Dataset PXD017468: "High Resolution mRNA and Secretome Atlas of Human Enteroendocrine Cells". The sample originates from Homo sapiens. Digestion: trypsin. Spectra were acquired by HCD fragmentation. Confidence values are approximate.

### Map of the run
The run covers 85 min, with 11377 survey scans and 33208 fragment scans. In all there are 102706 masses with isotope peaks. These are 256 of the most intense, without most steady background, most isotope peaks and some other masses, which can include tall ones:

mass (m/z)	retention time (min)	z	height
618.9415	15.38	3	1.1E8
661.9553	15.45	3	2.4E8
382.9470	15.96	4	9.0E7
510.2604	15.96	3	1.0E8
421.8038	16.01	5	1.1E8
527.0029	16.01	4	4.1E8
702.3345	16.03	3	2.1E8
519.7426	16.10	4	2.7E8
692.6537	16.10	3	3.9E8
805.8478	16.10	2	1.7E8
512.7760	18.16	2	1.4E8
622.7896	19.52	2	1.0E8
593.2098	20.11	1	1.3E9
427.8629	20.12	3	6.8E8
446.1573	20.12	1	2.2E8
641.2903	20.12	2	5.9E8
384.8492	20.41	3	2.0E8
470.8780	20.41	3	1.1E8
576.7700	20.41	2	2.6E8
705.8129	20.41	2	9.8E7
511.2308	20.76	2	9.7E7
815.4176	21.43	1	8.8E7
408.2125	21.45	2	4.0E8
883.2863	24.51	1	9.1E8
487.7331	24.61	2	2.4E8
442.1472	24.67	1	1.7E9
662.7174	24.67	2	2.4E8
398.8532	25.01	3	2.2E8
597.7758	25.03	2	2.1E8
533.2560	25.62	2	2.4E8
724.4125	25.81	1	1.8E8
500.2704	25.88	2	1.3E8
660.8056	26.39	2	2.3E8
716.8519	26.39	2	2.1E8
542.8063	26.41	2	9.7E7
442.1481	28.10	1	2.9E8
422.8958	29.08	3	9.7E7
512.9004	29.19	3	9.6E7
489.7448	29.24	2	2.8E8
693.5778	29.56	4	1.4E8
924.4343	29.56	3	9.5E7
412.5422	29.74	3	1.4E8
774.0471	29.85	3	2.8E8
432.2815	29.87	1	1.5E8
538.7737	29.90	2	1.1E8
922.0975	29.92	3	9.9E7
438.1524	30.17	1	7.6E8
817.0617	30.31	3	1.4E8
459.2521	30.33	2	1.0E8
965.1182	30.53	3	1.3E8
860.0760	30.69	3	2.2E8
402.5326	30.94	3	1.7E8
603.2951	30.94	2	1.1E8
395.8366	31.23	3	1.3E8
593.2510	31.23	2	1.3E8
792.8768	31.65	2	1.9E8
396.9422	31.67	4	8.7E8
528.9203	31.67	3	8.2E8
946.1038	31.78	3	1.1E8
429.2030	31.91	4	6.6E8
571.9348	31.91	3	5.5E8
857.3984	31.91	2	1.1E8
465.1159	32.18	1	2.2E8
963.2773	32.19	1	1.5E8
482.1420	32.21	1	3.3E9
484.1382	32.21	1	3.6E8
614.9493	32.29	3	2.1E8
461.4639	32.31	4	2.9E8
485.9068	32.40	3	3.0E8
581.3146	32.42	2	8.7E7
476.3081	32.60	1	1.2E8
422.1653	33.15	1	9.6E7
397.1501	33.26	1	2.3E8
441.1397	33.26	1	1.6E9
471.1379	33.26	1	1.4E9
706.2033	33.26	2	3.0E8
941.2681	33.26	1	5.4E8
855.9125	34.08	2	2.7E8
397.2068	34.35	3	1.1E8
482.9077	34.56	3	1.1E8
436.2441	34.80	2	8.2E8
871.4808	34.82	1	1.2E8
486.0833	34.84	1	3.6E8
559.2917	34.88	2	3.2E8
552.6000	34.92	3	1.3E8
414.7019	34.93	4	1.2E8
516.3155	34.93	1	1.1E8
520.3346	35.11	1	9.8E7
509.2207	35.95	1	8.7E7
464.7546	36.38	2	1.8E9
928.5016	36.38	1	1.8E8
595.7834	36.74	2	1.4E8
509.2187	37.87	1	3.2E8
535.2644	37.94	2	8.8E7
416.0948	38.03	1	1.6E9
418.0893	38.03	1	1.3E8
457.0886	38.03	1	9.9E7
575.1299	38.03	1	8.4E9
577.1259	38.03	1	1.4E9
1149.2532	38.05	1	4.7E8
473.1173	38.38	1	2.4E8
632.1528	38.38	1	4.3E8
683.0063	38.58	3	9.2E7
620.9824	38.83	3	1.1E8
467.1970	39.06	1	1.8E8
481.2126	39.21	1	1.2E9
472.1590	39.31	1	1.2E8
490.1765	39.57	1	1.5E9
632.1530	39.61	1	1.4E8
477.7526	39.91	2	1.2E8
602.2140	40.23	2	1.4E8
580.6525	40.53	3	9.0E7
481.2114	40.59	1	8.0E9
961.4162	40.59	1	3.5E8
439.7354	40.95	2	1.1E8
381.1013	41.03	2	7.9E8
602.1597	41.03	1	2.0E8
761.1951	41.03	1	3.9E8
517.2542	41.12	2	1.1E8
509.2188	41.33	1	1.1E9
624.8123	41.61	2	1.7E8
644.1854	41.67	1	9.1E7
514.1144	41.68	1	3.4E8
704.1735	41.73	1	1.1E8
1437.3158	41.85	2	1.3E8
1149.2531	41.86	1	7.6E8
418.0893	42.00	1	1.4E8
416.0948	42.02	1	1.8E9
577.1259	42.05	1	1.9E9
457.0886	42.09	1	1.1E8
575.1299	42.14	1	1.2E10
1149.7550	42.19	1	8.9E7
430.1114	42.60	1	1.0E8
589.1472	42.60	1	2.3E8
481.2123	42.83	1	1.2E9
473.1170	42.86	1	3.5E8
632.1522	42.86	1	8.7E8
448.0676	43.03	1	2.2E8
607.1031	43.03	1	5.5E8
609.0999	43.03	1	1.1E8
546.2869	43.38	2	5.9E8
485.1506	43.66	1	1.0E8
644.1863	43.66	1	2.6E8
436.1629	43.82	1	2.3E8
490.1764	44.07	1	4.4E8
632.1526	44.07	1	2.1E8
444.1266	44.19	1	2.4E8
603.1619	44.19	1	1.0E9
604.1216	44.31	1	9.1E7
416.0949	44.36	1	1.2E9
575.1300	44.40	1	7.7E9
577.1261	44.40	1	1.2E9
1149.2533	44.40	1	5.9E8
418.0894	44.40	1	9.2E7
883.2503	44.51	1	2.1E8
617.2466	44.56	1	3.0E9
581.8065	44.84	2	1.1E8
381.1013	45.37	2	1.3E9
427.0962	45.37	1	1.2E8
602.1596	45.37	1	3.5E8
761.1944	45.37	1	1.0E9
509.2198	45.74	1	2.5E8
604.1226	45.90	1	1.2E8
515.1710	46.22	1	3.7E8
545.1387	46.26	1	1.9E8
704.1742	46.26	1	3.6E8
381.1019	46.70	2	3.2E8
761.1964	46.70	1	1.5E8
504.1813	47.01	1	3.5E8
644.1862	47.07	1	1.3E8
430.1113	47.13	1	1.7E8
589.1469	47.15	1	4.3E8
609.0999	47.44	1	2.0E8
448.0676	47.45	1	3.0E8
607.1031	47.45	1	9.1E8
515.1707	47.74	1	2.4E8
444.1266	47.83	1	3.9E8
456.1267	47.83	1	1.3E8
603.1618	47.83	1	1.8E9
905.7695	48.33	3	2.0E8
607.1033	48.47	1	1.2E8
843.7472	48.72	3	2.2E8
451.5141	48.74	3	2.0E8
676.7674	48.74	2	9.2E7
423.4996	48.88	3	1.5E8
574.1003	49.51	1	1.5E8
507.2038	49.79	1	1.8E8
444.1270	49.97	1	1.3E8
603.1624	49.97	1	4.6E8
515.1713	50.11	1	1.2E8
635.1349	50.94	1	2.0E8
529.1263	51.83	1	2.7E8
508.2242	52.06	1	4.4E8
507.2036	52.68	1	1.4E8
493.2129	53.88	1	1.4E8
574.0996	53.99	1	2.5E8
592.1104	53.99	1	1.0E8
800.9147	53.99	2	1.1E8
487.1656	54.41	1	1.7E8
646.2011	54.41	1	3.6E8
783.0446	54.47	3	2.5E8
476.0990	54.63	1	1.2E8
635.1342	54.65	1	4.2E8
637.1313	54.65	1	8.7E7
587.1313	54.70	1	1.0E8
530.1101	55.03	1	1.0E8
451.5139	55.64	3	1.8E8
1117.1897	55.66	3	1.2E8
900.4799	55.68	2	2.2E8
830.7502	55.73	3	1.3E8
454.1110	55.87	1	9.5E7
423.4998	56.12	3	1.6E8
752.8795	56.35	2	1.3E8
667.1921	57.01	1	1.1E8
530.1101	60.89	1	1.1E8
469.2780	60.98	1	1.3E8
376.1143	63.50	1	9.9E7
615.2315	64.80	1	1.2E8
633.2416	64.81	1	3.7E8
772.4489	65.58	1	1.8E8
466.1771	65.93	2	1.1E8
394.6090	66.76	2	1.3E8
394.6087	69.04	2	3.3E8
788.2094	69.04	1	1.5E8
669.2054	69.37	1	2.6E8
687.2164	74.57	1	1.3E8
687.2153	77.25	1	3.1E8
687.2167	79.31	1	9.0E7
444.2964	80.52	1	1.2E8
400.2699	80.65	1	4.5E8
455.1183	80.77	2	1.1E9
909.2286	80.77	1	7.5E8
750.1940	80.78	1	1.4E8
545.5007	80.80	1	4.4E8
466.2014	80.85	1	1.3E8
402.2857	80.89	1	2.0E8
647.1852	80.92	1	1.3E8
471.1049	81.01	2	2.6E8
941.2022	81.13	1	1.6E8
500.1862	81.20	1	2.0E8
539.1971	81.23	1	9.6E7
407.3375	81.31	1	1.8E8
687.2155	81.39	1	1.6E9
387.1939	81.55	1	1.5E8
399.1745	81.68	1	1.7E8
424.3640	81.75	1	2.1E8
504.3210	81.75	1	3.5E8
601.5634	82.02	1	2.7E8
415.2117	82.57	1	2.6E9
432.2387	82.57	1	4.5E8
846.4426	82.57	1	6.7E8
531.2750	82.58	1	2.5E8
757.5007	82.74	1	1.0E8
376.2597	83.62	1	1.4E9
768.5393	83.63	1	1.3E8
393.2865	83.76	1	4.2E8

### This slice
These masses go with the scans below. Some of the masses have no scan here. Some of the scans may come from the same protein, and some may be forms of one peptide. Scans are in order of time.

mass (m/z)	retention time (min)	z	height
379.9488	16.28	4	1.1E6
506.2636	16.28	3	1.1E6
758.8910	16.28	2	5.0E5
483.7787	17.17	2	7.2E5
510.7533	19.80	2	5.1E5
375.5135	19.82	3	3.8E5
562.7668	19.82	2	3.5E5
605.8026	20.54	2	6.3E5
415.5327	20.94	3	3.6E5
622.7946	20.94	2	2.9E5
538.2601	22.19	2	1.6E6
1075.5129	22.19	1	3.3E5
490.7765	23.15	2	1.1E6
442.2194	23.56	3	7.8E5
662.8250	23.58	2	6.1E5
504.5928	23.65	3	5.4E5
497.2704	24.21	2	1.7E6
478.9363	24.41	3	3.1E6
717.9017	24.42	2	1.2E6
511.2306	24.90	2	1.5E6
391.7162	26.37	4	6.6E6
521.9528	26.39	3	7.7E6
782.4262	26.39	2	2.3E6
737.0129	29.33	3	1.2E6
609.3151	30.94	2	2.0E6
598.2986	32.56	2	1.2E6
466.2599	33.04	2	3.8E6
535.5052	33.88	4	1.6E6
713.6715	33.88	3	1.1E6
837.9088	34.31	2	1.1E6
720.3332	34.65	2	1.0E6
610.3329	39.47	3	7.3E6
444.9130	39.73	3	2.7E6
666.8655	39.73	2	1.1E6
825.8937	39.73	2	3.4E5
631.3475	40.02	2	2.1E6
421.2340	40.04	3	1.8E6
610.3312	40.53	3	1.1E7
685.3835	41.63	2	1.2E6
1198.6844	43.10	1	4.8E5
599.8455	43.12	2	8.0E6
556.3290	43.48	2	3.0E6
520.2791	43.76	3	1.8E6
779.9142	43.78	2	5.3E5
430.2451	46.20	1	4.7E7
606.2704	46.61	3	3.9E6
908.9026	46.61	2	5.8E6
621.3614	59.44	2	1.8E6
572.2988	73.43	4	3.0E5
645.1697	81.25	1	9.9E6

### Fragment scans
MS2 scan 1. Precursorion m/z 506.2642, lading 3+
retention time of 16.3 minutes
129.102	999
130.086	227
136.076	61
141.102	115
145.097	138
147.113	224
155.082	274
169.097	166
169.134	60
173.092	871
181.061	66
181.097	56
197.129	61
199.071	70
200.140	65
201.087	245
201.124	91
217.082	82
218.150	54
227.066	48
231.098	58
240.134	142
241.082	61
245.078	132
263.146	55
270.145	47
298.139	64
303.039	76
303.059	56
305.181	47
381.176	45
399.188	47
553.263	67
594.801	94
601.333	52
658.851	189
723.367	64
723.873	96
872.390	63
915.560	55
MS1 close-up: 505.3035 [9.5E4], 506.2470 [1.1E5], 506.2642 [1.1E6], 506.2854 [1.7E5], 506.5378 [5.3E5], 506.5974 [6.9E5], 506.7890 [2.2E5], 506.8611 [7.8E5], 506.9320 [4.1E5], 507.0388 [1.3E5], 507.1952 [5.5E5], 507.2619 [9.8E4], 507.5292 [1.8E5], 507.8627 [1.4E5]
Peptide call: AEDEVQRERVSAK
Reliability: confident, 99%
Source protein: Heat shock 70 kDa protein 1A (HSPA1A, P0DMV8)
Ion assignments: 147.113 y1, 218.150 y2, 305.181 y3, 601.333 y10(2+), 658.851 y11(2+), 723.367 y12(2+), 201.087 b2, 129.102 y1-H2O, 130.086 y1-NH3, 200.140 y2-H2O, 201.124 y2-NH3, 173.092 a2, 723.873 y12(2+) isotope

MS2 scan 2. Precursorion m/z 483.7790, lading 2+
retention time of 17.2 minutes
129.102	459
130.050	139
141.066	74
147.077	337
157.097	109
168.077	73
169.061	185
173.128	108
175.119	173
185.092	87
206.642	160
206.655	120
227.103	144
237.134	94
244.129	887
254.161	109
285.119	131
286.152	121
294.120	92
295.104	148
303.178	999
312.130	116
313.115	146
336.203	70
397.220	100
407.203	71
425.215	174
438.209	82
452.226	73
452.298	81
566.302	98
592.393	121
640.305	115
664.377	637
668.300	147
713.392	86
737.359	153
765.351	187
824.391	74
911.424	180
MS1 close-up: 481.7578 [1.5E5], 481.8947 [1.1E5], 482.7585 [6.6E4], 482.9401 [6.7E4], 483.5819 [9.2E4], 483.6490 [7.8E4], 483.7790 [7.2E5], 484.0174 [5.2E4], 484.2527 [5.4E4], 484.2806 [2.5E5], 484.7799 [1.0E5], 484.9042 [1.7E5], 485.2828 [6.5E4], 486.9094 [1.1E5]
Peptide call: PRVVPDQR
Reliability: confident, 98%
Source protein: Core-binding factor subunit beta (CBFB, Q13951)
Ion assignments: 175.119 y1, 303.178 y2, 713.392 y6, 254.161 b2, 452.298 b4, 664.377 b6, 286.152 y2-NH3, 237.134 b2-NH3, 336.203 b3-NH3

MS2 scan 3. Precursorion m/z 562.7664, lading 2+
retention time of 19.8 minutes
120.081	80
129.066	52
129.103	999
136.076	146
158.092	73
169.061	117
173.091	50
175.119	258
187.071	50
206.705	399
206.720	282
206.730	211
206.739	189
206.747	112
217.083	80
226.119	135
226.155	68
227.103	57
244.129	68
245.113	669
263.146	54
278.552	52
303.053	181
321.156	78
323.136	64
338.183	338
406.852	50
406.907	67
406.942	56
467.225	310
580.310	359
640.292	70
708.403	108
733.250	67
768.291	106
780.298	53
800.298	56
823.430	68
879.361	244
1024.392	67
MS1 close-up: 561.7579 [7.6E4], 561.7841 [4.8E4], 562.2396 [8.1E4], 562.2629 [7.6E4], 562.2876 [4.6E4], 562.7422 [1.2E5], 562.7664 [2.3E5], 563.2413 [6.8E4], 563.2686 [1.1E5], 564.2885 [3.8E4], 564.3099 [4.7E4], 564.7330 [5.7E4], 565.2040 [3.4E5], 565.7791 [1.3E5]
Peptide call: EGDDKIEYR
Reliability: confident, 99%
Source protein: rRNA 2'-O-methyltransferase fibrillarin (FBL, P22087)
Ion assignments: 175.119 y1, 338.183 y2, 467.225 y3, 580.310 y4, 708.403 y5, 823.430 y6, 187.071 b2, 158.092 y1-NH3, 321.156 y2-NH3, 169.061 b2-H2O, 640.292 b6-H2O, 136.076 immonium Y

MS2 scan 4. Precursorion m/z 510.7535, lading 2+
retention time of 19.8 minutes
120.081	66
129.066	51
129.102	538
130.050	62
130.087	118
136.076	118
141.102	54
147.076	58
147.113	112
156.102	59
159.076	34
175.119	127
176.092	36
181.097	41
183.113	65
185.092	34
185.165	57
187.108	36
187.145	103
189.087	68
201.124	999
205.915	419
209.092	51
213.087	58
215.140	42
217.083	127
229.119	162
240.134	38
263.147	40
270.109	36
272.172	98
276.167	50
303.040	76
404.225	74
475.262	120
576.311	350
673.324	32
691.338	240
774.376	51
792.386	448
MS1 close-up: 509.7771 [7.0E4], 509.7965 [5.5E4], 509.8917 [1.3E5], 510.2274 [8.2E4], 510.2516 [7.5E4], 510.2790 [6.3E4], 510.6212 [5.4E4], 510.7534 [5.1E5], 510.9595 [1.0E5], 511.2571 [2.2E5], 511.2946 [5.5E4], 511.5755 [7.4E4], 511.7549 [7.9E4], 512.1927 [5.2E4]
Peptide call: DLTDTAQTR
Reliability: confident, 99%
Source protein: GDP-L-fucose synthase (GFUS, Q13630)
Ion assignments: 175.119 y1, 276.167 y2, 404.225 y3, 475.262 y4, 576.311 y5, 691.338 y6, 792.386 y7, 229.119 b2, 673.324 y6-H2O, 774.376 y7-H2O, 201.124 a2, 187.145 internal LT-CO, 189.087 internal TD-CO, 215.140 internal LT, 217.083 internal TD

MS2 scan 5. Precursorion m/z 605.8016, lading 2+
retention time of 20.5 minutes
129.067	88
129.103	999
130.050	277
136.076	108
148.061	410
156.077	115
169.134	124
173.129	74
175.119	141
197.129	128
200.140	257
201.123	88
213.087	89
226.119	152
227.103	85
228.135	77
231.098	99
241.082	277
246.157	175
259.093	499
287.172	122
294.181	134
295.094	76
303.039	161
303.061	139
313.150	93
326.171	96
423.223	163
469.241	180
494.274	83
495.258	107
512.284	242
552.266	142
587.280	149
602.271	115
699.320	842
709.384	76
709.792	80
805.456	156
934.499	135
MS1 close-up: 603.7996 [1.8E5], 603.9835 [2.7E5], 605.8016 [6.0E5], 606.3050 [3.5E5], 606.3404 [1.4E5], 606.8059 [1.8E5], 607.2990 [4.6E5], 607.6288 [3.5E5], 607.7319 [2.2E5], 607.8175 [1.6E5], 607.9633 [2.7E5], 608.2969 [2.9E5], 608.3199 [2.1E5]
Peptide call: AKSPQPPVEEE
Reliability: confident, 99%
Source protein: Heterogeneous nuclear ribonucleoprotein U (HNRNPU, Q00839)
Ion assignments: 148.061 y1, 602.271 y5, 699.320 y6, 200.140 b2, 287.172 b3, 512.284 b5, 805.456 b8, 934.499 b9, 130.050 y1-H2O, 259.093 y2-H2O, 494.274 b5-H2O, 495.258 b5-NH3, 169.134 internal PV-CO, 197.129 internal PV, 226.119 internal PQ, 294.181 internal PPV, 313.150 internal SPQ, 326.171 internal PVE, 423.223 internal PPVE, 552.266 internal PPVEE

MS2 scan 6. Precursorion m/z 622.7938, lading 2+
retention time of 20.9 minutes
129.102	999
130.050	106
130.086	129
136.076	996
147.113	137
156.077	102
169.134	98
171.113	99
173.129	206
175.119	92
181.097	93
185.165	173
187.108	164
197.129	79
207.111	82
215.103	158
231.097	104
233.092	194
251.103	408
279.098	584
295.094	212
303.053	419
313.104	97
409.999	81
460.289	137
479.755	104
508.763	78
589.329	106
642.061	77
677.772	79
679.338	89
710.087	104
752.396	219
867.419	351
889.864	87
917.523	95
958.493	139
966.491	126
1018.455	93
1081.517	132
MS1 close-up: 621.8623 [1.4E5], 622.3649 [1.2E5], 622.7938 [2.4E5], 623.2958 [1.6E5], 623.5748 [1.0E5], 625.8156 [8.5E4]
Peptide call: YDVDYEKNAK
Reliability: confident, 99%
Source protein: Protein disulfide-isomerase A3 (PDIA3, P30101)
Ion assignments: 147.113 y1, 460.289 y4, 589.329 y5, 752.396 y6, 867.419 y7, 966.491 y8, 1081.517 y9, 279.098 b2, 129.102 y1-H2O, 130.086 y1-NH3, 251.103 a2, 187.108 internal DV-CO, 215.103 internal DV, 136.076 immonium Y

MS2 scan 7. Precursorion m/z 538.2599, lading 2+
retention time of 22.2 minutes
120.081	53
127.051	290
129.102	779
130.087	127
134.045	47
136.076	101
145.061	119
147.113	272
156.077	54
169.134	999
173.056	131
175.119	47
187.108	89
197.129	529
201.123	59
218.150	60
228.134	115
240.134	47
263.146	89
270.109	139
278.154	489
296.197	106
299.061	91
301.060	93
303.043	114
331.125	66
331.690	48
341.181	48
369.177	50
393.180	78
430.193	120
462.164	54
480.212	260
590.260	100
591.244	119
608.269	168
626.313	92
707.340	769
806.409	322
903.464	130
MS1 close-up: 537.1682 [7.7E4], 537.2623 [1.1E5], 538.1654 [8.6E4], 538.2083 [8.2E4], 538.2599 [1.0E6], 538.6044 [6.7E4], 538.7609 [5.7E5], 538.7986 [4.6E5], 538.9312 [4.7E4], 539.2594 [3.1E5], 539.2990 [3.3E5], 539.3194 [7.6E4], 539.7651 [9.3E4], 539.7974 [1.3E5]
Peptide call: GDPVVQSDMK
Reliability: confident, 99%
Source protein: Heat shock 70 kDa protein 1A (HSPA1A, P0DMV8)
Ion assignments: 147.113 y1, 278.154 y2, 393.180 y3, 480.212 y4, 608.269 y5, 707.340 y6, 806.409 y7, 903.464 y8, 173.056 b2, 270.109 b3, 369.177 b4, 129.102 y1-H2O, 130.087 y1-NH3, 590.260 y5-H2O, 591.244 y5-NH3, 145.061 a2, 341.181 a4, 169.134 internal PV-CO, 197.129 internal PV, 228.134 internal VQ, 296.197 internal PVV, 331.125 internal QSD, 430.193 internal VQSD, 462.164 internal QSDM, 626.313 internal PVVQSD

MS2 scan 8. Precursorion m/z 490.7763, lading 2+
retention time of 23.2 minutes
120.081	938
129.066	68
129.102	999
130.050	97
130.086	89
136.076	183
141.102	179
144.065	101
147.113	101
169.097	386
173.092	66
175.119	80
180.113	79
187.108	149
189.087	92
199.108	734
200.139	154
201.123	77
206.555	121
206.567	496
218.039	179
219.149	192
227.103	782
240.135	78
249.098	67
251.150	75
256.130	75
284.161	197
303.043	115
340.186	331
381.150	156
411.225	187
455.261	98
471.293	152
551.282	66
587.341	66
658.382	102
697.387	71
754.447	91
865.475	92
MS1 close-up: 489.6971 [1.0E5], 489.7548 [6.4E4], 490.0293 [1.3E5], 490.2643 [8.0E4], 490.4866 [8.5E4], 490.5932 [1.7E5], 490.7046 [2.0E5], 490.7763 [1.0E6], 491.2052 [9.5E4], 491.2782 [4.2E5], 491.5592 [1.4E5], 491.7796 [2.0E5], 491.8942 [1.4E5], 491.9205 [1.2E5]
Peptide call: PELAKSAPAP
Reliability: confident, 99%
Source protein: Histone H2B type 1-L (H2BC13, Q99880)
Ion assignments: 187.108 y2, 284.161 y3, 754.447 y8, 227.103 b2, 340.186 b3, 411.225 b4, 697.387 b7, 865.475 b9, 169.097 y2-H2O, 199.108 a2, 240.135 internal APA, 256.130 internal SAP

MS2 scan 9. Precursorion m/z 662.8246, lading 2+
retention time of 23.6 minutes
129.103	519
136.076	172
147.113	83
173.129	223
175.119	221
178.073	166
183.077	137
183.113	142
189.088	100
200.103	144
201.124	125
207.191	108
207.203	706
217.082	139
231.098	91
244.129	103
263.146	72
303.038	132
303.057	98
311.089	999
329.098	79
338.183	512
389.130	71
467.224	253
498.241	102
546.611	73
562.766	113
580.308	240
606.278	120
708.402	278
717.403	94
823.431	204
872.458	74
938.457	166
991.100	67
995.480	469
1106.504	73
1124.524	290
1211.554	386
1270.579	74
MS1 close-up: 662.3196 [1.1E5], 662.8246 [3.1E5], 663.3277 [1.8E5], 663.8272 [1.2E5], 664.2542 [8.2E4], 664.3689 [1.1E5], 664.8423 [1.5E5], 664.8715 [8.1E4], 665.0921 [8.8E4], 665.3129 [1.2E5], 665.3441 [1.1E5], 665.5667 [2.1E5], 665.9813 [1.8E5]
Relative to scan 3, the neutral mass is about 200.12 Da heavier. Shared peaks include scan 3's y1, y2, y3, y4, y5 and y6.
Peptide call: ISEGDDKIEYR
Reliability: confident, 99%
Source protein: rRNA 2'-O-methyltransferase fibrillarin (FBL, P22087)
Ion assignments: 175.119 y1, 338.183 y2, 467.224 y3, 580.308 y4, 708.402 y5, 823.431 y6, 938.457 y7, 995.480 y8, 498.241 y8(2+), 1124.524 y9, 562.766 y9(2+), 1211.554 y10, 606.278 y10(2+), 201.124 b2, 1106.504 y9-H2O, 183.113 b2-H2O, 173.129 a2, 189.088 internal SE-CO, 217.082 internal SE, 244.129 internal DK, 389.130 internal SEGD, 136.076 immonium Y

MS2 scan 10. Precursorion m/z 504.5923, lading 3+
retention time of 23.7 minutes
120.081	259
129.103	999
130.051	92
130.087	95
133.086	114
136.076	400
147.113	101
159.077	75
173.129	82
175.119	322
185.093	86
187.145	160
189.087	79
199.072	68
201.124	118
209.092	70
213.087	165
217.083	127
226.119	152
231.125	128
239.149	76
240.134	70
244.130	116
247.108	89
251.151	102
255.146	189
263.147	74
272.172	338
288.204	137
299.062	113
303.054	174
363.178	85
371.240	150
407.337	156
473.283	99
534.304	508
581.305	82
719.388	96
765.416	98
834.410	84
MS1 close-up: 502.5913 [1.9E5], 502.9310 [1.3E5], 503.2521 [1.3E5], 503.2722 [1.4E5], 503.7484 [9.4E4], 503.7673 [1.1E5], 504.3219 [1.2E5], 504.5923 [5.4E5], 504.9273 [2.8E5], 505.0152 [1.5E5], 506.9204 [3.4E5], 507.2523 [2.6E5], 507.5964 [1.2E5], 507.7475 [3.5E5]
Peptide call: DKHLSPDGQYVPR
Reliability: confident, 99%
Source protein: Anterior gradient protein 2 homolog (AGR2, O95994)
Ion assignments: 175.119 y1, 272.172 y2, 371.240 y3, 534.304 y4, 719.388 y6, 834.410 y7, 244.130 b2, 581.305 b5, 255.146 y2-NH3, 226.119 b2-H2O, 363.178 b3-H2O, 136.076 immonium Y

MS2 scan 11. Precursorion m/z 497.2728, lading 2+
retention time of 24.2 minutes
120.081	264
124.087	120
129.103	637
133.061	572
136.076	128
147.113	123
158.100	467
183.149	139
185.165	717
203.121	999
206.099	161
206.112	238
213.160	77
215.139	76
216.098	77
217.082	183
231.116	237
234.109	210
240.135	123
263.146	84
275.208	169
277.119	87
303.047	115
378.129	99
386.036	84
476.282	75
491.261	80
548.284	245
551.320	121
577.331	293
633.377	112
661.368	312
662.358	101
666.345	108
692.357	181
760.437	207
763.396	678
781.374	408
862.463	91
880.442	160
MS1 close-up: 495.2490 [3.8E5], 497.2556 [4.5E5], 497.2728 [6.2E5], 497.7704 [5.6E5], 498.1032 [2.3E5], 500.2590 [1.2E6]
Peptide call: LVDDFEKK
Reliability: probable, 90%
Source protein: ATP synthase peripheral stalk subunit d, mitochondrial (ATP5PD, O75947)
Ion assignments: 147.113 y1, 275.208 y2, 551.320 y4, 666.345 y5, 781.374 y6, 880.442 y7, 213.160 b2, 129.103 y1-H2O, 185.165 a2, 378.129 internal DDF, 120.081 immonium F

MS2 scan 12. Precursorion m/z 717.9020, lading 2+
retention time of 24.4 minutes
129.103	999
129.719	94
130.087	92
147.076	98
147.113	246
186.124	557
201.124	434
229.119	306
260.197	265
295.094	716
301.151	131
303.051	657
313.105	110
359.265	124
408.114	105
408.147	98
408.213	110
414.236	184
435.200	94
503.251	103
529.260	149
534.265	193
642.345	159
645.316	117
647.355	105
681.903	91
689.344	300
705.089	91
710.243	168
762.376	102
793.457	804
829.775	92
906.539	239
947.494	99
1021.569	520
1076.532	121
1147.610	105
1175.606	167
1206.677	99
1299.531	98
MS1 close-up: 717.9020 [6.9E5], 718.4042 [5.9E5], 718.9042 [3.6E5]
Peptide call: VEGKDLPEHAVLK
Reliability: confident, 99%
Source protein: Heterogeneous nuclear ribonucleoprotein U (HNRNPU, Q00839)
Ion assignments: 147.113 y1, 260.197 y2, 359.265 y3, 793.457 y7, 906.539 y8, 1021.569 y9, 1206.677 y11, 229.119 b2, 414.236 b4, 529.260 b5, 642.345 b6, 503.251 b9(2+), 1076.532 b10, 1175.606 b11, 129.103 y1-H2O, 130.087 y1-NH3, 201.124 a2, 1147.610 a11, 186.124 internal GK, 301.151 internal GKD, 435.200 internal PEHA, 534.265 internal PEHAV, 647.355 internal PEHAVL

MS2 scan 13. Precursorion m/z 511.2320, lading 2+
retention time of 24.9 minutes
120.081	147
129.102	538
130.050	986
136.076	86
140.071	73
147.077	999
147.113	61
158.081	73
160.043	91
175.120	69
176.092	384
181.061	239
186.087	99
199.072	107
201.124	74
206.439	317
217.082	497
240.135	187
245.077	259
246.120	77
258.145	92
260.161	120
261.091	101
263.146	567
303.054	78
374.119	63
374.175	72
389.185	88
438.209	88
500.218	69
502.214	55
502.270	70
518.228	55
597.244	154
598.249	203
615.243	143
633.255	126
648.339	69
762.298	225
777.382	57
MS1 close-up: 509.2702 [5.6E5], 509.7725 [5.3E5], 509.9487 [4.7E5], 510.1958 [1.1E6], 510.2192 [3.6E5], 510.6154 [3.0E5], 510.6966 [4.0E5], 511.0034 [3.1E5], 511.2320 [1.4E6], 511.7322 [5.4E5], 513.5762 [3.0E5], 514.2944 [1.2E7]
Peptide call: DEEKMELQ
Reliability: possible, 50%
Not ruled out: DEEKMEIQ, possible, 50%
These differ only by I and L, which have the same mass.
Source protein: Tropomyosin alpha-4 chain (TPM4, P67936) (or a close relative)
Ion assignments under the best match: 147.077 y1, 260.161 y2, 648.339 y5, 777.382 y6, 245.077 b2, 374.119 b3, 502.214 b4, 633.255 b5, 762.298 b6, 130.050 y1-NH3, 615.243 b5-H2O, 217.082 a2, 240.135 internal EK-H2O, 258.145 internal EK, 261.091 internal ME, 374.175 internal MEL, 389.185 internal EKM, 502.270 internal KMEL, 518.228 internal EEKM

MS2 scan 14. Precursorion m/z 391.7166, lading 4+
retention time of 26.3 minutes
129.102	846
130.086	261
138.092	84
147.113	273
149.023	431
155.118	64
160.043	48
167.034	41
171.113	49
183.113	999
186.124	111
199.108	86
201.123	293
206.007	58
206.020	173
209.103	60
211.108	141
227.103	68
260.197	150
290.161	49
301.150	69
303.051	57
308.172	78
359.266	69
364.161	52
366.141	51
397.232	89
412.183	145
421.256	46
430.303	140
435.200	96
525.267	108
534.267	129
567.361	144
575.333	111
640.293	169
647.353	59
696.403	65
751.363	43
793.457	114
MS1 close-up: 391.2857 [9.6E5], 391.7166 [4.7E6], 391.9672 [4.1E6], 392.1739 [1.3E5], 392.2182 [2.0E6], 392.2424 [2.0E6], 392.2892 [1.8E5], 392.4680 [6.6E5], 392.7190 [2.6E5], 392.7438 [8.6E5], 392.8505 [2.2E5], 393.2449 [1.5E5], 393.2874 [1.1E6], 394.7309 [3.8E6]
Relative to scan 12, this peptide measures about 129.05 Da heavier. The peaks in common include that scan's y1, y2, y3 and y7.
Peptide call: EVEGKDLPEHAVLK
Reliability: confident, 99%
Source protein: Heterogeneous nuclear ribonucleoprotein U (HNRNPU, Q00839)
Ion assignments: 147.113 y1, 260.197 y2, 359.266 y3, 430.303 y4, 567.361 y5, 696.403 y6, 793.457 y7, 397.232 y7(2+), 575.333 y10(2+), 129.102 y1-H2O, 130.086 y1-NH3, 211.108 b2-H2O, 525.267 b5-H2O, 640.293 b6-H2O, 201.123 a2, 301.150 internal GKD, 308.172 internal HAV, 364.161 internal PEH, 421.256 internal HAVL, 435.200 internal PEHA, 534.267 internal PEHAV, 647.353 internal PEHAVL

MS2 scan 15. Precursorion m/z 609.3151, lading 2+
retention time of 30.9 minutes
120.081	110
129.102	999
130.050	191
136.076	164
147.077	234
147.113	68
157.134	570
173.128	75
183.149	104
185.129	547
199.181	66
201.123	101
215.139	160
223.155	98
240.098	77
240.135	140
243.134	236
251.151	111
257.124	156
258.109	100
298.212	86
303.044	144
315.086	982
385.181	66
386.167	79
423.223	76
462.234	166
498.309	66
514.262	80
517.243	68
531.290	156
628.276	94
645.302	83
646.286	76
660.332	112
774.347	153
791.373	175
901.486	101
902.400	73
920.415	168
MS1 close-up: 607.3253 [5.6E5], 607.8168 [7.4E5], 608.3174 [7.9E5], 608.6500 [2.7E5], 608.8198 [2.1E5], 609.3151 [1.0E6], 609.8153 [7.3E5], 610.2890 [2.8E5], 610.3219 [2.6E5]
Peptide call: ALIEMEKQQQ
Reliability: confident, 99%
Source protein: Non-POU domain-containing octamer-binding protein (NONO, Q15233)
Ion assignments: 147.077 y1, 531.290 y4, 660.332 y5, 791.373 y6, 920.415 y7, 185.129 b2, 298.212 b3, 130.050 y1-NH3, 257.124 y2-H2O, 258.109 y2-NH3, 385.181 y3-H2O, 386.167 y3-NH3, 514.262 y4-NH3, 774.347 y6-NH3, 902.400 y7-H2O, 157.134 a2, 517.243 internal MEKQ

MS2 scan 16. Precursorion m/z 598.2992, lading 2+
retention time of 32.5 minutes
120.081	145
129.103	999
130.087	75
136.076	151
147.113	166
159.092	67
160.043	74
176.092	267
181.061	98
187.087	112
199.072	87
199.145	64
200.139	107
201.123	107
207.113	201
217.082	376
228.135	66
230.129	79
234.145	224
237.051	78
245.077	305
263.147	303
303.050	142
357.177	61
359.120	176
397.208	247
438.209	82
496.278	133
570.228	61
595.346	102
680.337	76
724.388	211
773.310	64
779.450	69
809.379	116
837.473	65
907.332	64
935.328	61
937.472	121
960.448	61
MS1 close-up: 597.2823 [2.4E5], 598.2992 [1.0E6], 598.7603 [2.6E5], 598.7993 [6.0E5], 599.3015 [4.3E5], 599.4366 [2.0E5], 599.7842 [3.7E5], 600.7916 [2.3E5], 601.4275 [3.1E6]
Peptide call: DENIEVVYSK
Reliability: confident, 99%
Source protein: Eukaryotic translation initiation factor 5 (EIF5, P55010)
Ion assignments: 147.113 y1, 234.145 y2, 397.208 y3, 496.278 y4, 595.346 y5, 724.388 y6, 837.473 y7, 245.077 b2, 359.120 b3, 129.103 y1-H2O, 130.087 y1-NH3, 217.082 a2, 357.177 internal ENI, 136.076 immonium Y

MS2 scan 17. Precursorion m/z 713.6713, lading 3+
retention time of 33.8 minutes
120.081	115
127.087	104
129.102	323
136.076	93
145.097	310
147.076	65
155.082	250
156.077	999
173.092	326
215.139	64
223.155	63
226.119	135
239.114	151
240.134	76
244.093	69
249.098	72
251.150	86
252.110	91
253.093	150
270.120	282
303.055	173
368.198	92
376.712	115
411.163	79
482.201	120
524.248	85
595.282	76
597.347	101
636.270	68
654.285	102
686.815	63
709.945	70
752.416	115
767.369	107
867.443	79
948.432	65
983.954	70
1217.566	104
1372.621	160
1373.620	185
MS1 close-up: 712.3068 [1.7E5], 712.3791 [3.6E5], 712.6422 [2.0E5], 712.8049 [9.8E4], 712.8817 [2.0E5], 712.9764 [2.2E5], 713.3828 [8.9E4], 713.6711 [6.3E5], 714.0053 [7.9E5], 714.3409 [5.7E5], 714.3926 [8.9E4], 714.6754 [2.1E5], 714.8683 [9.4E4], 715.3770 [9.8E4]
Peptide call: ATAGDTHLGGEDFDNRLVNH
Reliability: probable, 90%
Source protein: Heat shock 70 kDa protein 1A (HSPA1A, P0DMV8) (or a close relative)
Ion assignments: 156.077 y1, 270.120 y2, 752.416 y6, 376.712 y6(2+), 867.443 y7, 1372.621 y12, 686.815 y12(2+), 948.432 y17(2+), 983.954 y18(2+), 173.092 b2, 654.285 b7, 767.369 b8, 252.110 y2-H2O, 253.093 y2-NH3, 368.198 y6-NH3(2+), 155.082 b2-H2O, 226.119 b3-H2O, 636.270 b7-H2O, 145.097 a2, 223.155 internal HL-CO, 239.114 internal TH, 244.093 internal AGD, 251.150 internal HL, 411.163 internal GDTH, 120.081 immonium F, 1373.620 y12 isotope

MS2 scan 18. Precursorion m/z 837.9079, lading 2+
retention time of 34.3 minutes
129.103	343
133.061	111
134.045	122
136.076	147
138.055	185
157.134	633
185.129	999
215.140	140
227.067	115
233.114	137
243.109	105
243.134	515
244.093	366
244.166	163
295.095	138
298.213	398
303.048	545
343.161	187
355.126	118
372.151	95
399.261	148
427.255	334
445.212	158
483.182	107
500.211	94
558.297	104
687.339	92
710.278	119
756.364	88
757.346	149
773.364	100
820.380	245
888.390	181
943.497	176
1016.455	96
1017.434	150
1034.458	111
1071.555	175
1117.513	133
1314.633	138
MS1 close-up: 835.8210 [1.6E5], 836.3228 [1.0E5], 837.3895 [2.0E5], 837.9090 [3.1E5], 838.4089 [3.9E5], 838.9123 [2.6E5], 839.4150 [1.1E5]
Against scan 15, this peptide measures about 457.19 Da heavier. Shared peaks include that scan's b2 and b3. Moved by the same mass: that scan's y5 to 1117.513 (y9 here).
Peptide call: ALIEMEKQQQDQVD
Reliability: confident, 99%
Source protein: Non-POU domain-containing octamer-binding protein (NONO, Q15233)
Ion assignments: 134.045 y1, 233.114 y2, 1117.513 y9, 185.129 b2, 298.213 b3, 427.255 b4, 558.297 b5, 687.339 b6, 943.497 b8, 1071.555 b9, 1314.633 b11, 343.161 y3-H2O, 157.134 a2, 399.261 a4, 215.140 internal IE-CO, 243.134 internal IE, 244.093 internal QD, 372.151 internal QQD, 500.211 internal QQQD

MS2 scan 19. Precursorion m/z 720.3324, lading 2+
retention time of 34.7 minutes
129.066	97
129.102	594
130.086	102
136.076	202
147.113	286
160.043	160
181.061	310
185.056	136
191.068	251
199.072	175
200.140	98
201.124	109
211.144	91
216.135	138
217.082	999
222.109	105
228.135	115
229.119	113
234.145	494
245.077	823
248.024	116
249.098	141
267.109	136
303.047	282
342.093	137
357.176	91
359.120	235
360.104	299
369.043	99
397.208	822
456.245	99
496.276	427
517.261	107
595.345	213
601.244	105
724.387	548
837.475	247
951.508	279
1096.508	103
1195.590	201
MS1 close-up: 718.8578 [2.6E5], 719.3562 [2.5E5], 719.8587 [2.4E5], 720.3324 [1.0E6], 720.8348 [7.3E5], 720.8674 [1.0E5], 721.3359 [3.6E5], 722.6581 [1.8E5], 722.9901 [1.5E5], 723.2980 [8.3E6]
Compared with scan 16, this peptide measures about 244.07 Da heavier. Shared peaks include scan 16's b2, y1, y2, y3, y4, y5, y6 and y7.
Peptide call: DEDENIEVVYSK
Reliability: confident, 99%
Source protein: Eukaryotic translation initiation factor 5 (EIF5, P55010)
Ion assignments: 147.113 y1, 234.145 y2, 397.208 y3, 496.276 y4, 595.345 y5, 724.387 y6, 837.475 y7, 951.508 y8, 1195.590 y10, 245.077 b2, 360.104 b3, 129.102 y1-H2O, 130.086 y1-NH3, 216.135 y2-H2O, 342.093 b3-H2O, 217.082 a2, 200.140 internal NI-CO, 201.124 internal EV-CO, 228.135 internal NI, 229.119 internal EV, 357.176 internal ENI, 359.120 internal DEN, 456.245 internal NIEV, 136.076 immonium Y

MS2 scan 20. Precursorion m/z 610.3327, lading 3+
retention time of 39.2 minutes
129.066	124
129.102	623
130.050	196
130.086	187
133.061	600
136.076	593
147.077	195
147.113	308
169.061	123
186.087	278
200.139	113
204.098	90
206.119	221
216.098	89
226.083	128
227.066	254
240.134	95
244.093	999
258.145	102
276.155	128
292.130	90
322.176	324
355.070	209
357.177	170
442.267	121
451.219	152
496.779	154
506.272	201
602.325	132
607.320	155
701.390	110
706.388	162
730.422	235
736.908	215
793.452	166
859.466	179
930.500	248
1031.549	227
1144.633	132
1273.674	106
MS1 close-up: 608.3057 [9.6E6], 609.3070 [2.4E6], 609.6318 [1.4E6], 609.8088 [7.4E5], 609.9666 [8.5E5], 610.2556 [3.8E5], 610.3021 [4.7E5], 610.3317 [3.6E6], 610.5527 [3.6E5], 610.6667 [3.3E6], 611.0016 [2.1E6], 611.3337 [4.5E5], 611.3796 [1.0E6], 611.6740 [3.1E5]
Peptide call: QALSREIVAISSAQLQD
Reliability: possible, 60%
Not ruled out: QSPPLSLEIYQTLSPR, unlikely, 5%
The fragments do not clearly separate these candidates.
Source protein: COMM domain-containing protein 8 (COMMD8, Q9NX08), if the peptide is right
Ion assignments under the best match: 1031.549 y10, 1144.633 y11, 1273.674 y12, 506.272 y14(3+), 244.093 y2-H2O, 357.177 y3-H2O, 706.388 y13-H2O(2+)

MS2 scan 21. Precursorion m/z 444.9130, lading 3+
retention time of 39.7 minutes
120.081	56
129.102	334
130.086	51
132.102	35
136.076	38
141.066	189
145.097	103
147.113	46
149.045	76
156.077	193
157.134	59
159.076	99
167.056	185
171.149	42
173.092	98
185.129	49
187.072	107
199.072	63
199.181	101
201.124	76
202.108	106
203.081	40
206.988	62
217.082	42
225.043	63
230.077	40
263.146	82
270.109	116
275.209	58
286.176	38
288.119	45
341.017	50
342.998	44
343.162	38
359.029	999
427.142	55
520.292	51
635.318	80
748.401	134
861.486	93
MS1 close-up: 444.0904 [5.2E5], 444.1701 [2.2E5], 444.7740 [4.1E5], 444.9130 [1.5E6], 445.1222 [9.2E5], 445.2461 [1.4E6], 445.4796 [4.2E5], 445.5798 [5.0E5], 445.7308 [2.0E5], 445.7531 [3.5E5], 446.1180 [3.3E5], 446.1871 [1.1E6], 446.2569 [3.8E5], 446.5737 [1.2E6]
Peptide call: ADTALLLDNMKK
Reliability: confident, 99%
Source protein: Anterior gradient protein 2 homolog (AGR2, O95994)
Ion assignments: 147.113 y1, 275.209 y2, 520.292 y4, 635.318 y5, 748.401 y6, 861.486 y7, 187.072 b2, 288.119 b3, 129.102 y1-H2O, 130.086 y1-NH3, 270.109 b3-H2O, 159.076 a2, 286.176 internal TAL, 343.162 internal LDN

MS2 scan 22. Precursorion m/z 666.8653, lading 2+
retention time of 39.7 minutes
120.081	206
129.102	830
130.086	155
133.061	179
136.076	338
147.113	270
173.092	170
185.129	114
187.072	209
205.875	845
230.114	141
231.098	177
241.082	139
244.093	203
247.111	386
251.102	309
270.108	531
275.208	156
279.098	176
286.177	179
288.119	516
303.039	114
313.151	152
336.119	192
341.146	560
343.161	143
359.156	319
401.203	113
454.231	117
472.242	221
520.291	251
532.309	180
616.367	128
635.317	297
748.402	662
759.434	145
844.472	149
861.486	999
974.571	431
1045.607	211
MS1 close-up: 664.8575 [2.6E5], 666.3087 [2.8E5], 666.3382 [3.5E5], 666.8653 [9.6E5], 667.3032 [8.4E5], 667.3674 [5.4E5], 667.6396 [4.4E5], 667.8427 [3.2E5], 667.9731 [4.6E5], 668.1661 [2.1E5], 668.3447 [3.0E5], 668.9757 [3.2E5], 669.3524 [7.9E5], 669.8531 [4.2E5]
Same neutral mass as scan 21, at another charge and at about the same time. The peaks in common include scan 21's b2, b3, y1, y2, y4, y5, y6 and y7.
Peptide call: ADTALLLDNMKK
Reliability: confident, 99%
Source protein: Anterior gradient protein 2 homolog (AGR2, O95994)
Ion assignments: 147.113 y1, 275.208 y2, 520.291 y4, 635.317 y5, 748.402 y6, 861.486 y7, 974.571 y8, 1045.607 y9, 187.072 b2, 288.119 b3, 359.156 b4, 472.242 b5, 129.102 y1-H2O, 130.086 y1-NH3, 270.108 b3-H2O, 341.146 b4-H2O, 454.231 b5-H2O, 173.092 internal TA, 185.129 internal AL, 286.177 internal TAL, 343.161 internal LDN, 401.203 internal DTAL

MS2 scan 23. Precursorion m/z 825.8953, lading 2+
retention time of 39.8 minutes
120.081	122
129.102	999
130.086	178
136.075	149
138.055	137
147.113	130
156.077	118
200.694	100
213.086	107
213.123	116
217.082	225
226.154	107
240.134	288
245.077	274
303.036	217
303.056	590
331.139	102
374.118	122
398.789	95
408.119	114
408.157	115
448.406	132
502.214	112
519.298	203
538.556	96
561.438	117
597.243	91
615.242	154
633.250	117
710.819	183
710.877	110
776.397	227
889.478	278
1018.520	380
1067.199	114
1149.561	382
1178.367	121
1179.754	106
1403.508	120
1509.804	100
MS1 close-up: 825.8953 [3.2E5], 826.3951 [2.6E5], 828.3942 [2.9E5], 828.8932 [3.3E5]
Peptide call: DEEKMEIQEMQLK
Reliability: likely, 80%
Not ruled out: DEEKMELQEMQLK, unlikely, 20%
These differ only by I and L, which have the same mass.
Source protein: Tropomyosin alpha-4 chain (TPM4, P67936) (or a close relative)
Ion assignments under the best match: 147.113 y1, 519.298 y4, 776.397 y6, 889.478 y7, 1018.520 y8, 1149.561 y9, 245.077 b2, 374.118 b3, 502.214 b4, 633.250 b5, 129.102 y1-H2O, 130.086 y1-NH3, 615.242 b5-H2O, 217.082 a2

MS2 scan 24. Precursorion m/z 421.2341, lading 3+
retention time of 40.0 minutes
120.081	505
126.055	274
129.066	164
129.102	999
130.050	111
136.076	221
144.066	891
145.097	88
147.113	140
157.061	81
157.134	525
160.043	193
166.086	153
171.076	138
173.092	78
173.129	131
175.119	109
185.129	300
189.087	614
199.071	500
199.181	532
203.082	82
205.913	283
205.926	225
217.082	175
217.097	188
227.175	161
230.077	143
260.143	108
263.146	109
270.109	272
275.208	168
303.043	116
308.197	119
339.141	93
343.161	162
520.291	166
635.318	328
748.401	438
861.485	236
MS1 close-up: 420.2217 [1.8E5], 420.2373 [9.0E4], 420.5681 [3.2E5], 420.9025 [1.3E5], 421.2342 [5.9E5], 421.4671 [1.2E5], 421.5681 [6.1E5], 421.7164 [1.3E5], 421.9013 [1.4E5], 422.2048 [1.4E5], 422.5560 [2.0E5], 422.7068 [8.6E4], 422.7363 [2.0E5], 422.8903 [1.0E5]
Compared with scan 22, the neutral mass is about 71.04 Da lighter. Shared peaks include that scan's y1, y2, y4, y5, y6 and y7. Moved by the same mass: that scan's b3 to 217.082 (b2 here).
Peptide call: DTALLLDNMKK
Reliability: confident, 99%
Source protein: Anterior gradient protein 2 homolog (AGR2, O95994)
Ion assignments: 147.113 y1, 275.208 y2, 520.291 y4, 635.318 y5, 748.401 y6, 861.485 y7, 217.082 b2, 129.102 y1-H2O, 199.071 b2-H2O, 270.109 b3-H2O, 189.087 a2, 343.161 internal LDN

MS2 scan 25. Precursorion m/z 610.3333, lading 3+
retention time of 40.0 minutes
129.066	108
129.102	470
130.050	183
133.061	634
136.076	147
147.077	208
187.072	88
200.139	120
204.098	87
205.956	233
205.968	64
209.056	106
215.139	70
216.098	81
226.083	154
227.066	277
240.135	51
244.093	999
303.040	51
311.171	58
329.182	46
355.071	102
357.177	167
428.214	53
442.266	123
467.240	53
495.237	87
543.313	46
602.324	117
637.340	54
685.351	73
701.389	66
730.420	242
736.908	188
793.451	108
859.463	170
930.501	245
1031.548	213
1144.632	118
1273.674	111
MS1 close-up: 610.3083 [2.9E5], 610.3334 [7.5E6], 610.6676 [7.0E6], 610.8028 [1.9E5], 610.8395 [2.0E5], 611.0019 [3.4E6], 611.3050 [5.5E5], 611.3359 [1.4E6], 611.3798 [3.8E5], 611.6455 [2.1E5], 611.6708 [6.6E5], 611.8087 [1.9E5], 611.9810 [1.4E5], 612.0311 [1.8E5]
Peptide call: QALSREIVAISSAQLQD
Reliability: possible, 45%
Source protein: COMM domain-containing protein 8 (COMMD8, Q9NX08), if the peptide is right
Ion assignments: 1031.548 y10, 1144.632 y11, 1273.674 y12, 685.351 b6, 244.093 y2-H2O, 357.177 y3-H2O

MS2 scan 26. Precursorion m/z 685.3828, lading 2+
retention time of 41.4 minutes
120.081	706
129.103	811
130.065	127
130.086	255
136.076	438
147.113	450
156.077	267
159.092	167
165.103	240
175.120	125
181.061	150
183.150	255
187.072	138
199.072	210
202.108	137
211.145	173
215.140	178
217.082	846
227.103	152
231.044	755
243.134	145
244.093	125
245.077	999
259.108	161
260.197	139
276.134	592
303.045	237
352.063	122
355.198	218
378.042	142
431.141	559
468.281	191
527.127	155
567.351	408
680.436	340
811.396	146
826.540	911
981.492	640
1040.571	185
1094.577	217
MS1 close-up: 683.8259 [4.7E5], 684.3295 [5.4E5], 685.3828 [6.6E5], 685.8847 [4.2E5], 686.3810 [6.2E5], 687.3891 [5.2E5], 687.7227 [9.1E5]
Peptide call: DEEGLPEKLVIK
Reliability: likely, 80%
Source protein: Non-POU domain-containing octamer-binding protein (NONO, Q15233), if the peptide is right
Ion assignments: 147.113 y1, 260.197 y2, 826.540 y7, 245.077 b2, 431.141 b4, 129.103 y1-H2O, 130.086 y1-NH3, 217.082 a2, 355.198 internal PEK, 468.281 internal LPEK, 567.351 internal PEKLV, 680.436 internal PEKLVI

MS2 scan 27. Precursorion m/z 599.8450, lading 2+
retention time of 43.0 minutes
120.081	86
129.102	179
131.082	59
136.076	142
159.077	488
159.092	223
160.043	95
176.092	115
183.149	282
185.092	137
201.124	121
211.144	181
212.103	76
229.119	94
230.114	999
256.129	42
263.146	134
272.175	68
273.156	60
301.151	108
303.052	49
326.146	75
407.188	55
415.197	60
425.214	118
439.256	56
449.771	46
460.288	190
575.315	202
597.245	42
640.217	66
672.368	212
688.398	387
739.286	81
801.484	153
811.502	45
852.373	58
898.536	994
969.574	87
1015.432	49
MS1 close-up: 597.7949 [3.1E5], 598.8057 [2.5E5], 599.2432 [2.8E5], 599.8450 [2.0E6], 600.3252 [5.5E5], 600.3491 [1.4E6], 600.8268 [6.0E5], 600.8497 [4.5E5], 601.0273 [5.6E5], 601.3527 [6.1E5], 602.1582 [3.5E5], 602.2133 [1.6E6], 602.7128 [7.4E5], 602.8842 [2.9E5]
Peptide call: TGAAPIIDVVRS
Reliability: confident, 99%
Source protein: Large ribosomal subunit protein uL15 (RPL27A, P46776)
Ion assignments: 460.288 y4, 575.315 y5, 688.398 y6, 801.484 y7, 898.536 y8, 449.771 y8(2+), 969.574 y9, 159.077 b2, 230.114 b3, 301.151 b4, 212.103 b3-H2O, 131.082 a2, 273.156 a4, 183.149 internal PI-CO, 201.124 internal ID-CO, 211.144 internal PI, 229.119 internal ID, 439.256 internal PIID

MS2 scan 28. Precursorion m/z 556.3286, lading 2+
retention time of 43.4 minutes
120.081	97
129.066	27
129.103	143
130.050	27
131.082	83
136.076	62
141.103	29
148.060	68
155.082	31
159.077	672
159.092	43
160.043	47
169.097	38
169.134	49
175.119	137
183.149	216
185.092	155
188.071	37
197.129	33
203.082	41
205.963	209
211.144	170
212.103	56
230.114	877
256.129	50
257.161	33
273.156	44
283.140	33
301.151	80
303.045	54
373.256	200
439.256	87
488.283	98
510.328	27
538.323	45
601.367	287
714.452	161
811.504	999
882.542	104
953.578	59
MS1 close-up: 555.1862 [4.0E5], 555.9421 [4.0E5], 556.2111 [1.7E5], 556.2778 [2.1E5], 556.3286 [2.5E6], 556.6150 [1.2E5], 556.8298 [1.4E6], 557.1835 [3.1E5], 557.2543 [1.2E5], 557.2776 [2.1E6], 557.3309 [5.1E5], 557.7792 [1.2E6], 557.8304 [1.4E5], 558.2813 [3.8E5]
Against scan 27, the neutral mass is about 87.03 Da lighter. The peaks in common include scan 27's b2, b3 and b4. Shifted by that mass: scan 27's y4 to 373.256 (y3 here), y5 to 488.283 (y4 here), y6 to 601.367 (y5 here), y7 to 714.452 (y6 here), y8 to 811.504 (y7 here).
Peptide call: TGAAPIIDVVR
Reliability: confident, 99%
Source protein: Large ribosomal subunit protein uL15 (RPL27A, P46776)
Ion assignments: 175.119 y1, 373.256 y3, 488.283 y4, 601.367 y5, 714.452 y6, 811.504 y7, 882.542 y8, 953.578 y9, 159.077 b2, 230.114 b3, 301.151 b4, 257.161 y2-NH3, 212.103 b3-H2O, 283.140 b4-H2O, 131.082 a2, 273.156 a4, 129.066 internal GA, 141.103 internal AP-CO, 169.097 internal AP, 183.149 internal PI-CO, 211.144 internal PI, 439.256 internal PIID, 538.323 internal PIIDV

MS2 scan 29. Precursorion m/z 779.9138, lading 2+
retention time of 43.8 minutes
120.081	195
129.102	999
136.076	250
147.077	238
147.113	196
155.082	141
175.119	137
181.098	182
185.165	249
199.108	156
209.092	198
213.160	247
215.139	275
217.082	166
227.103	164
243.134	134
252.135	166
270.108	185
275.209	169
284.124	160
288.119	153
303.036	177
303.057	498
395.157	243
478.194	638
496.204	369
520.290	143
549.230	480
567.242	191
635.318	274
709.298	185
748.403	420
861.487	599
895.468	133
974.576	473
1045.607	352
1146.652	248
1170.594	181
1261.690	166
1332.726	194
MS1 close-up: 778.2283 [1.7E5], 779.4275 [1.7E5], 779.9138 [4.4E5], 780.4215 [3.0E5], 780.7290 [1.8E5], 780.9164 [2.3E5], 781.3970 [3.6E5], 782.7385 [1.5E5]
Relative to scan 21, the neutral mass is about 226.10 Da heavier. Shared peaks include that scan's y1, y2, y4, y5, y6 and y7.
Peptide call: EPADTALLLDNMKK
Reliability: confident, 99%
Source protein: Anterior gradient protein 2 homolog (AGR2, O95994)
Ion assignments: 147.113 y1, 275.209 y2, 520.290 y4, 635.318 y5, 748.403 y6, 861.487 y7, 974.576 y8, 1045.607 y9, 1146.652 y10, 1261.690 y11, 1332.726 y12, 227.103 b2, 129.102 y1-H2O, 209.092 b2-H2O, 395.157 b4-H2O, 496.204 b5-H2O, 567.242 b6-H2O, 199.108 a2, 217.082 internal DT, 270.108 internal ADT-H2O, 284.124 internal PAD, 288.119 internal ADT

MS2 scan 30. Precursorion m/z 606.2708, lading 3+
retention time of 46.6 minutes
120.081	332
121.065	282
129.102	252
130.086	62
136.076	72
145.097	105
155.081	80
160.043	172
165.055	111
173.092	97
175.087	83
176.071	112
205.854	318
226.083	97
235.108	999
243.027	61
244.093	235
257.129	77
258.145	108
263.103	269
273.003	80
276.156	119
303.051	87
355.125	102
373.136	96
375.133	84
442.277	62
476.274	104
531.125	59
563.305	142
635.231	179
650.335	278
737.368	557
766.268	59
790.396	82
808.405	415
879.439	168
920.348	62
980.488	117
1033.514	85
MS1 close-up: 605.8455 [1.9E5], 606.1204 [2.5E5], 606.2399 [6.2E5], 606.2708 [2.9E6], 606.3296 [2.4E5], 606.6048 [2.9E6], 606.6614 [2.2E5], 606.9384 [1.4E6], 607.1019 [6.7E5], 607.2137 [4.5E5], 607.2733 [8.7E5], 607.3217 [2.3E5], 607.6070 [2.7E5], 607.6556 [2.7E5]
Peptide call: DFENEMATAASSSSLEK
Reliability: confident, 99%
Source protein: Actin, alpha skeletal muscle (ACTA1, P68133) (or a close relative)
Ion assignments: 276.156 y2, 476.274 y4, 563.305 y5, 650.335 y6, 737.368 y7, 808.405 y8, 879.439 y9, 980.488 y10, 263.103 b2, 635.231 b5, 766.268 b6, 129.102 y1-H2O, 130.086 y1-NH3, 258.145 y2-H2O, 790.396 y8-H2O, 1033.514 y11-H2O, 920.348 b8-H2O, 235.108 a2, 145.097 internal AT-CO, 155.081 internal AT-H2O, 173.092 internal AT, 226.083 internal EN-H2O, 244.093 internal EN, 355.125 internal ENE-H2O, 373.136 internal ENE, 375.133 internal NEM, 120.081 immonium F

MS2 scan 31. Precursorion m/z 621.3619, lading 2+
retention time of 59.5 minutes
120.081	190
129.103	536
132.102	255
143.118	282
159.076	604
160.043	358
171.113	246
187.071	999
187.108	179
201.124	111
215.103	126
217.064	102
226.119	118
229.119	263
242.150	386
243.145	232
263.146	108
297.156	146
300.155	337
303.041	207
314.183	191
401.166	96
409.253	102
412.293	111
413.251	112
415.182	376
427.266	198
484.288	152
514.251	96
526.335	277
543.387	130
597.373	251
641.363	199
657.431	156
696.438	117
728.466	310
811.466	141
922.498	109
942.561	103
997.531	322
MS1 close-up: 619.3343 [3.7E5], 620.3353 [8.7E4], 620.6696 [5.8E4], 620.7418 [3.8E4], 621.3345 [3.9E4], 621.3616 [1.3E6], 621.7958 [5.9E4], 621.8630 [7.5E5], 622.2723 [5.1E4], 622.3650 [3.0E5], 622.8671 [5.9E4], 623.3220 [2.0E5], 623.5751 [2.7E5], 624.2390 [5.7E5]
Peptide call: DALDVANKIGII
Reliability: confident, 99%
Source protein: Large ribosomal subunit protein uL23 (RPL23A, P62750)
Ion assignments: 132.102 y1, 543.387 y5, 657.431 y6, 728.466 y7, 942.561 y9, 187.071 b2, 300.155 b3, 415.182 b4, 514.251 b5, 997.531 b10, 922.498 b9-H2O, 159.076 a2, 143.118 internal VA-CO, 171.113 internal VA, 187.108 internal DV-CO, 201.124 internal LD-CO, 215.103 internal DV, 229.119 internal LD, 243.145 internal NK, 314.183 internal ANK, 412.293 internal KIGI, 413.251 internal VANK, 427.266 internal ANKI

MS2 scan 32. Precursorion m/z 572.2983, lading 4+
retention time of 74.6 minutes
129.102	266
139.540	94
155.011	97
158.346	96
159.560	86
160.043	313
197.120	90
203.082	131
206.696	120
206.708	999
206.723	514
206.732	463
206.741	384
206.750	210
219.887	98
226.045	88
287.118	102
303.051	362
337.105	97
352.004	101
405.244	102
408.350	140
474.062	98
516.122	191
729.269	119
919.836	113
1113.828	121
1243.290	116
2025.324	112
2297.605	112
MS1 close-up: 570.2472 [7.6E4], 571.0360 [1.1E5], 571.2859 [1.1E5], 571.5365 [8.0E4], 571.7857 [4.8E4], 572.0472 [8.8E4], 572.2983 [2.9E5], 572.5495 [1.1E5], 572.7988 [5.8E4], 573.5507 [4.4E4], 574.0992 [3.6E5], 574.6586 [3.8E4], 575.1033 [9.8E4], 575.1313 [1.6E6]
Peptide call: not identified

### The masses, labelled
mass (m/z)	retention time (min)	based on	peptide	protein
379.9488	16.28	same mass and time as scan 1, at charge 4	AEDEVQRERVSAK	HSPA1A
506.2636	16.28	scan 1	AEDEVQRERVSAK	HSPA1A
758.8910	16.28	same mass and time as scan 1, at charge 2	AEDEVQRERVSAK	HSPA1A
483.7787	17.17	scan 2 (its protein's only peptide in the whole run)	PRVVPDQR	CBFB (rests on one peptide)
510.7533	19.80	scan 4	DLTDTAQTR	GFUS
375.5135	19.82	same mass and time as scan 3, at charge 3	EGDDKIEYR	FBL
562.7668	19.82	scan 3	EGDDKIEYR	FBL
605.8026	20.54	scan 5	AKSPQPPVEEE	HNRNPU
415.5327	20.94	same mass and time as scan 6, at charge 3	YDVDYEKNAK	PDIA3
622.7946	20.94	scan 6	YDVDYEKNAK	PDIA3
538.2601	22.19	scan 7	GDPVVQSDMK	HSPA1A
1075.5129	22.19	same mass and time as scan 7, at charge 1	GDPVVQSDMK	HSPA1A
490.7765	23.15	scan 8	PELAKSAPAP	H2BC13
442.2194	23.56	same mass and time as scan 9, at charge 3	ISEGDDKIEYR	FBL
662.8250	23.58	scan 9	ISEGDDKIEYR	FBL
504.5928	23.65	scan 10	DKHLSPDGQYVPR	AGR2
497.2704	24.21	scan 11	LVDDFEKK	ATP5PD
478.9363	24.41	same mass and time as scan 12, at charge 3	VEGKDLPEHAVLK	HNRNPU
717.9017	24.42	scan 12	VEGKDLPEHAVLK	HNRNPU
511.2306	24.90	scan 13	DEEKMELQ (I or L uncertain)	TPM4 (or a close relative)
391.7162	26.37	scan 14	EVEGKDLPEHAVLK	HNRNPU
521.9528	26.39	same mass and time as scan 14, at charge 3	EVEGKDLPEHAVLK	HNRNPU
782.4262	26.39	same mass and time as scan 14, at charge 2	EVEGKDLPEHAVLK	HNRNPU
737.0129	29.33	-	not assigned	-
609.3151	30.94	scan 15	ALIEMEKQQQ	NONO
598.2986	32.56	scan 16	DENIEVVYSK	EIF5
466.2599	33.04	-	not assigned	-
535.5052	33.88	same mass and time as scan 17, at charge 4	ATAGDTHLGGEDFDNRLVNH	HSPA1A (or a close relative)
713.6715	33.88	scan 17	ATAGDTHLGGEDFDNRLVNH	HSPA1A (or a close relative)
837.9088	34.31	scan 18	ALIEMEKQQQDQVD	NONO
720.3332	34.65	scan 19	DEDENIEVVYSK	EIF5
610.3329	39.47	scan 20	QALSREIVAISSAQLQD (uncertain)	COMMD8, if the peptide is right
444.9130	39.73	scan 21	ADTALLLDNMKK	AGR2
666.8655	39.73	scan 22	ADTALLLDNMKK	AGR2
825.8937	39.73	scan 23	DEEKMEIQEMQLK (I or L uncertain)	TPM4 (or a close relative)
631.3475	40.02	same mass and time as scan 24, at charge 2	DTALLLDNMKK	AGR2
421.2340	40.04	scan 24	DTALLLDNMKK	AGR2
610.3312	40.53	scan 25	QALSREIVAISSAQLQD (only a guess)	COMMD8, if the peptide is right
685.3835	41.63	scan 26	DEEGLPEKLVIK (uncertain)	NONO, if the peptide is right
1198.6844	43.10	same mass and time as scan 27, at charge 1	TGAAPIIDVVRS	RPL27A
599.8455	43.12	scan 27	TGAAPIIDVVRS	RPL27A
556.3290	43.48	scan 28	TGAAPIIDVVR	RPL27A
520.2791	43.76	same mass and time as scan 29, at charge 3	EPADTALLLDNMKK	AGR2
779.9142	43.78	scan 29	EPADTALLLDNMKK	AGR2
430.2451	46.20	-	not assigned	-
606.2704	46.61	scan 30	DFENEMATAASSSSLEK	ACTA1 (or a close relative)
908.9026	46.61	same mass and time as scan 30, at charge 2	DFENEMATAASSSSLEK	ACTA1 (or a close relative)
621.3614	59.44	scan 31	DALDVANKIGII	RPL23A
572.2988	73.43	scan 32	not assigned	-
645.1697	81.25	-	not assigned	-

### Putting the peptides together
- Scans 1, 7 and 17: 3 peptides of Heat shock 70 kDa protein 1A (HSPA1A, P0DMV8). These scans cover residues 79-88, 221-240 and 527-539 of its 641 residues. 1 of the peptides could also come from a close relative.
- Scans 3 and 9: 2 peptides of rRNA 2'-O-methyltransferase fibrillarin (FBL, P22087). These scans cover residues 125-135 of its 321 residues.
- Scans 5, 12 and 14: 3 peptides of Heterogeneous nuclear ribonucleoprotein U (HNRNPU, Q00839). These scans cover residues 269-279 and 622-635 of its 825 residues.
- Scans 10, 21, 22, 24 and 29: 4 peptides of Anterior gradient protein 2 homolog (AGR2, O95994). These scans cover residues 115-127 and 153-166 of its 175 residues.
- Scans 13 and 23: 2 peptides of Tropomyosin alpha-4 chain (TPM4, P67936). These scans cover residues 101-113 of its 248 residues. Each could also come from a close relative.
- Scans 15 and 18: 2 peptides of Non-POU domain-containing octamer-binding protein (NONO, Q15233). These scans cover residues 273-286 of its 471 residues. Scan 26 may belong here too.
- Scans 16 and 19: 2 peptides of Eukaryotic translation initiation factor 5 (EIF5, P55010). These scans cover residues 396-407 of its 431 residues.
- Scans 27 and 28: 2 peptides of Large ribosomal subunit protein uL15 (RPL27A, P46776). These scans cover residues 95-106 of its 148 residues.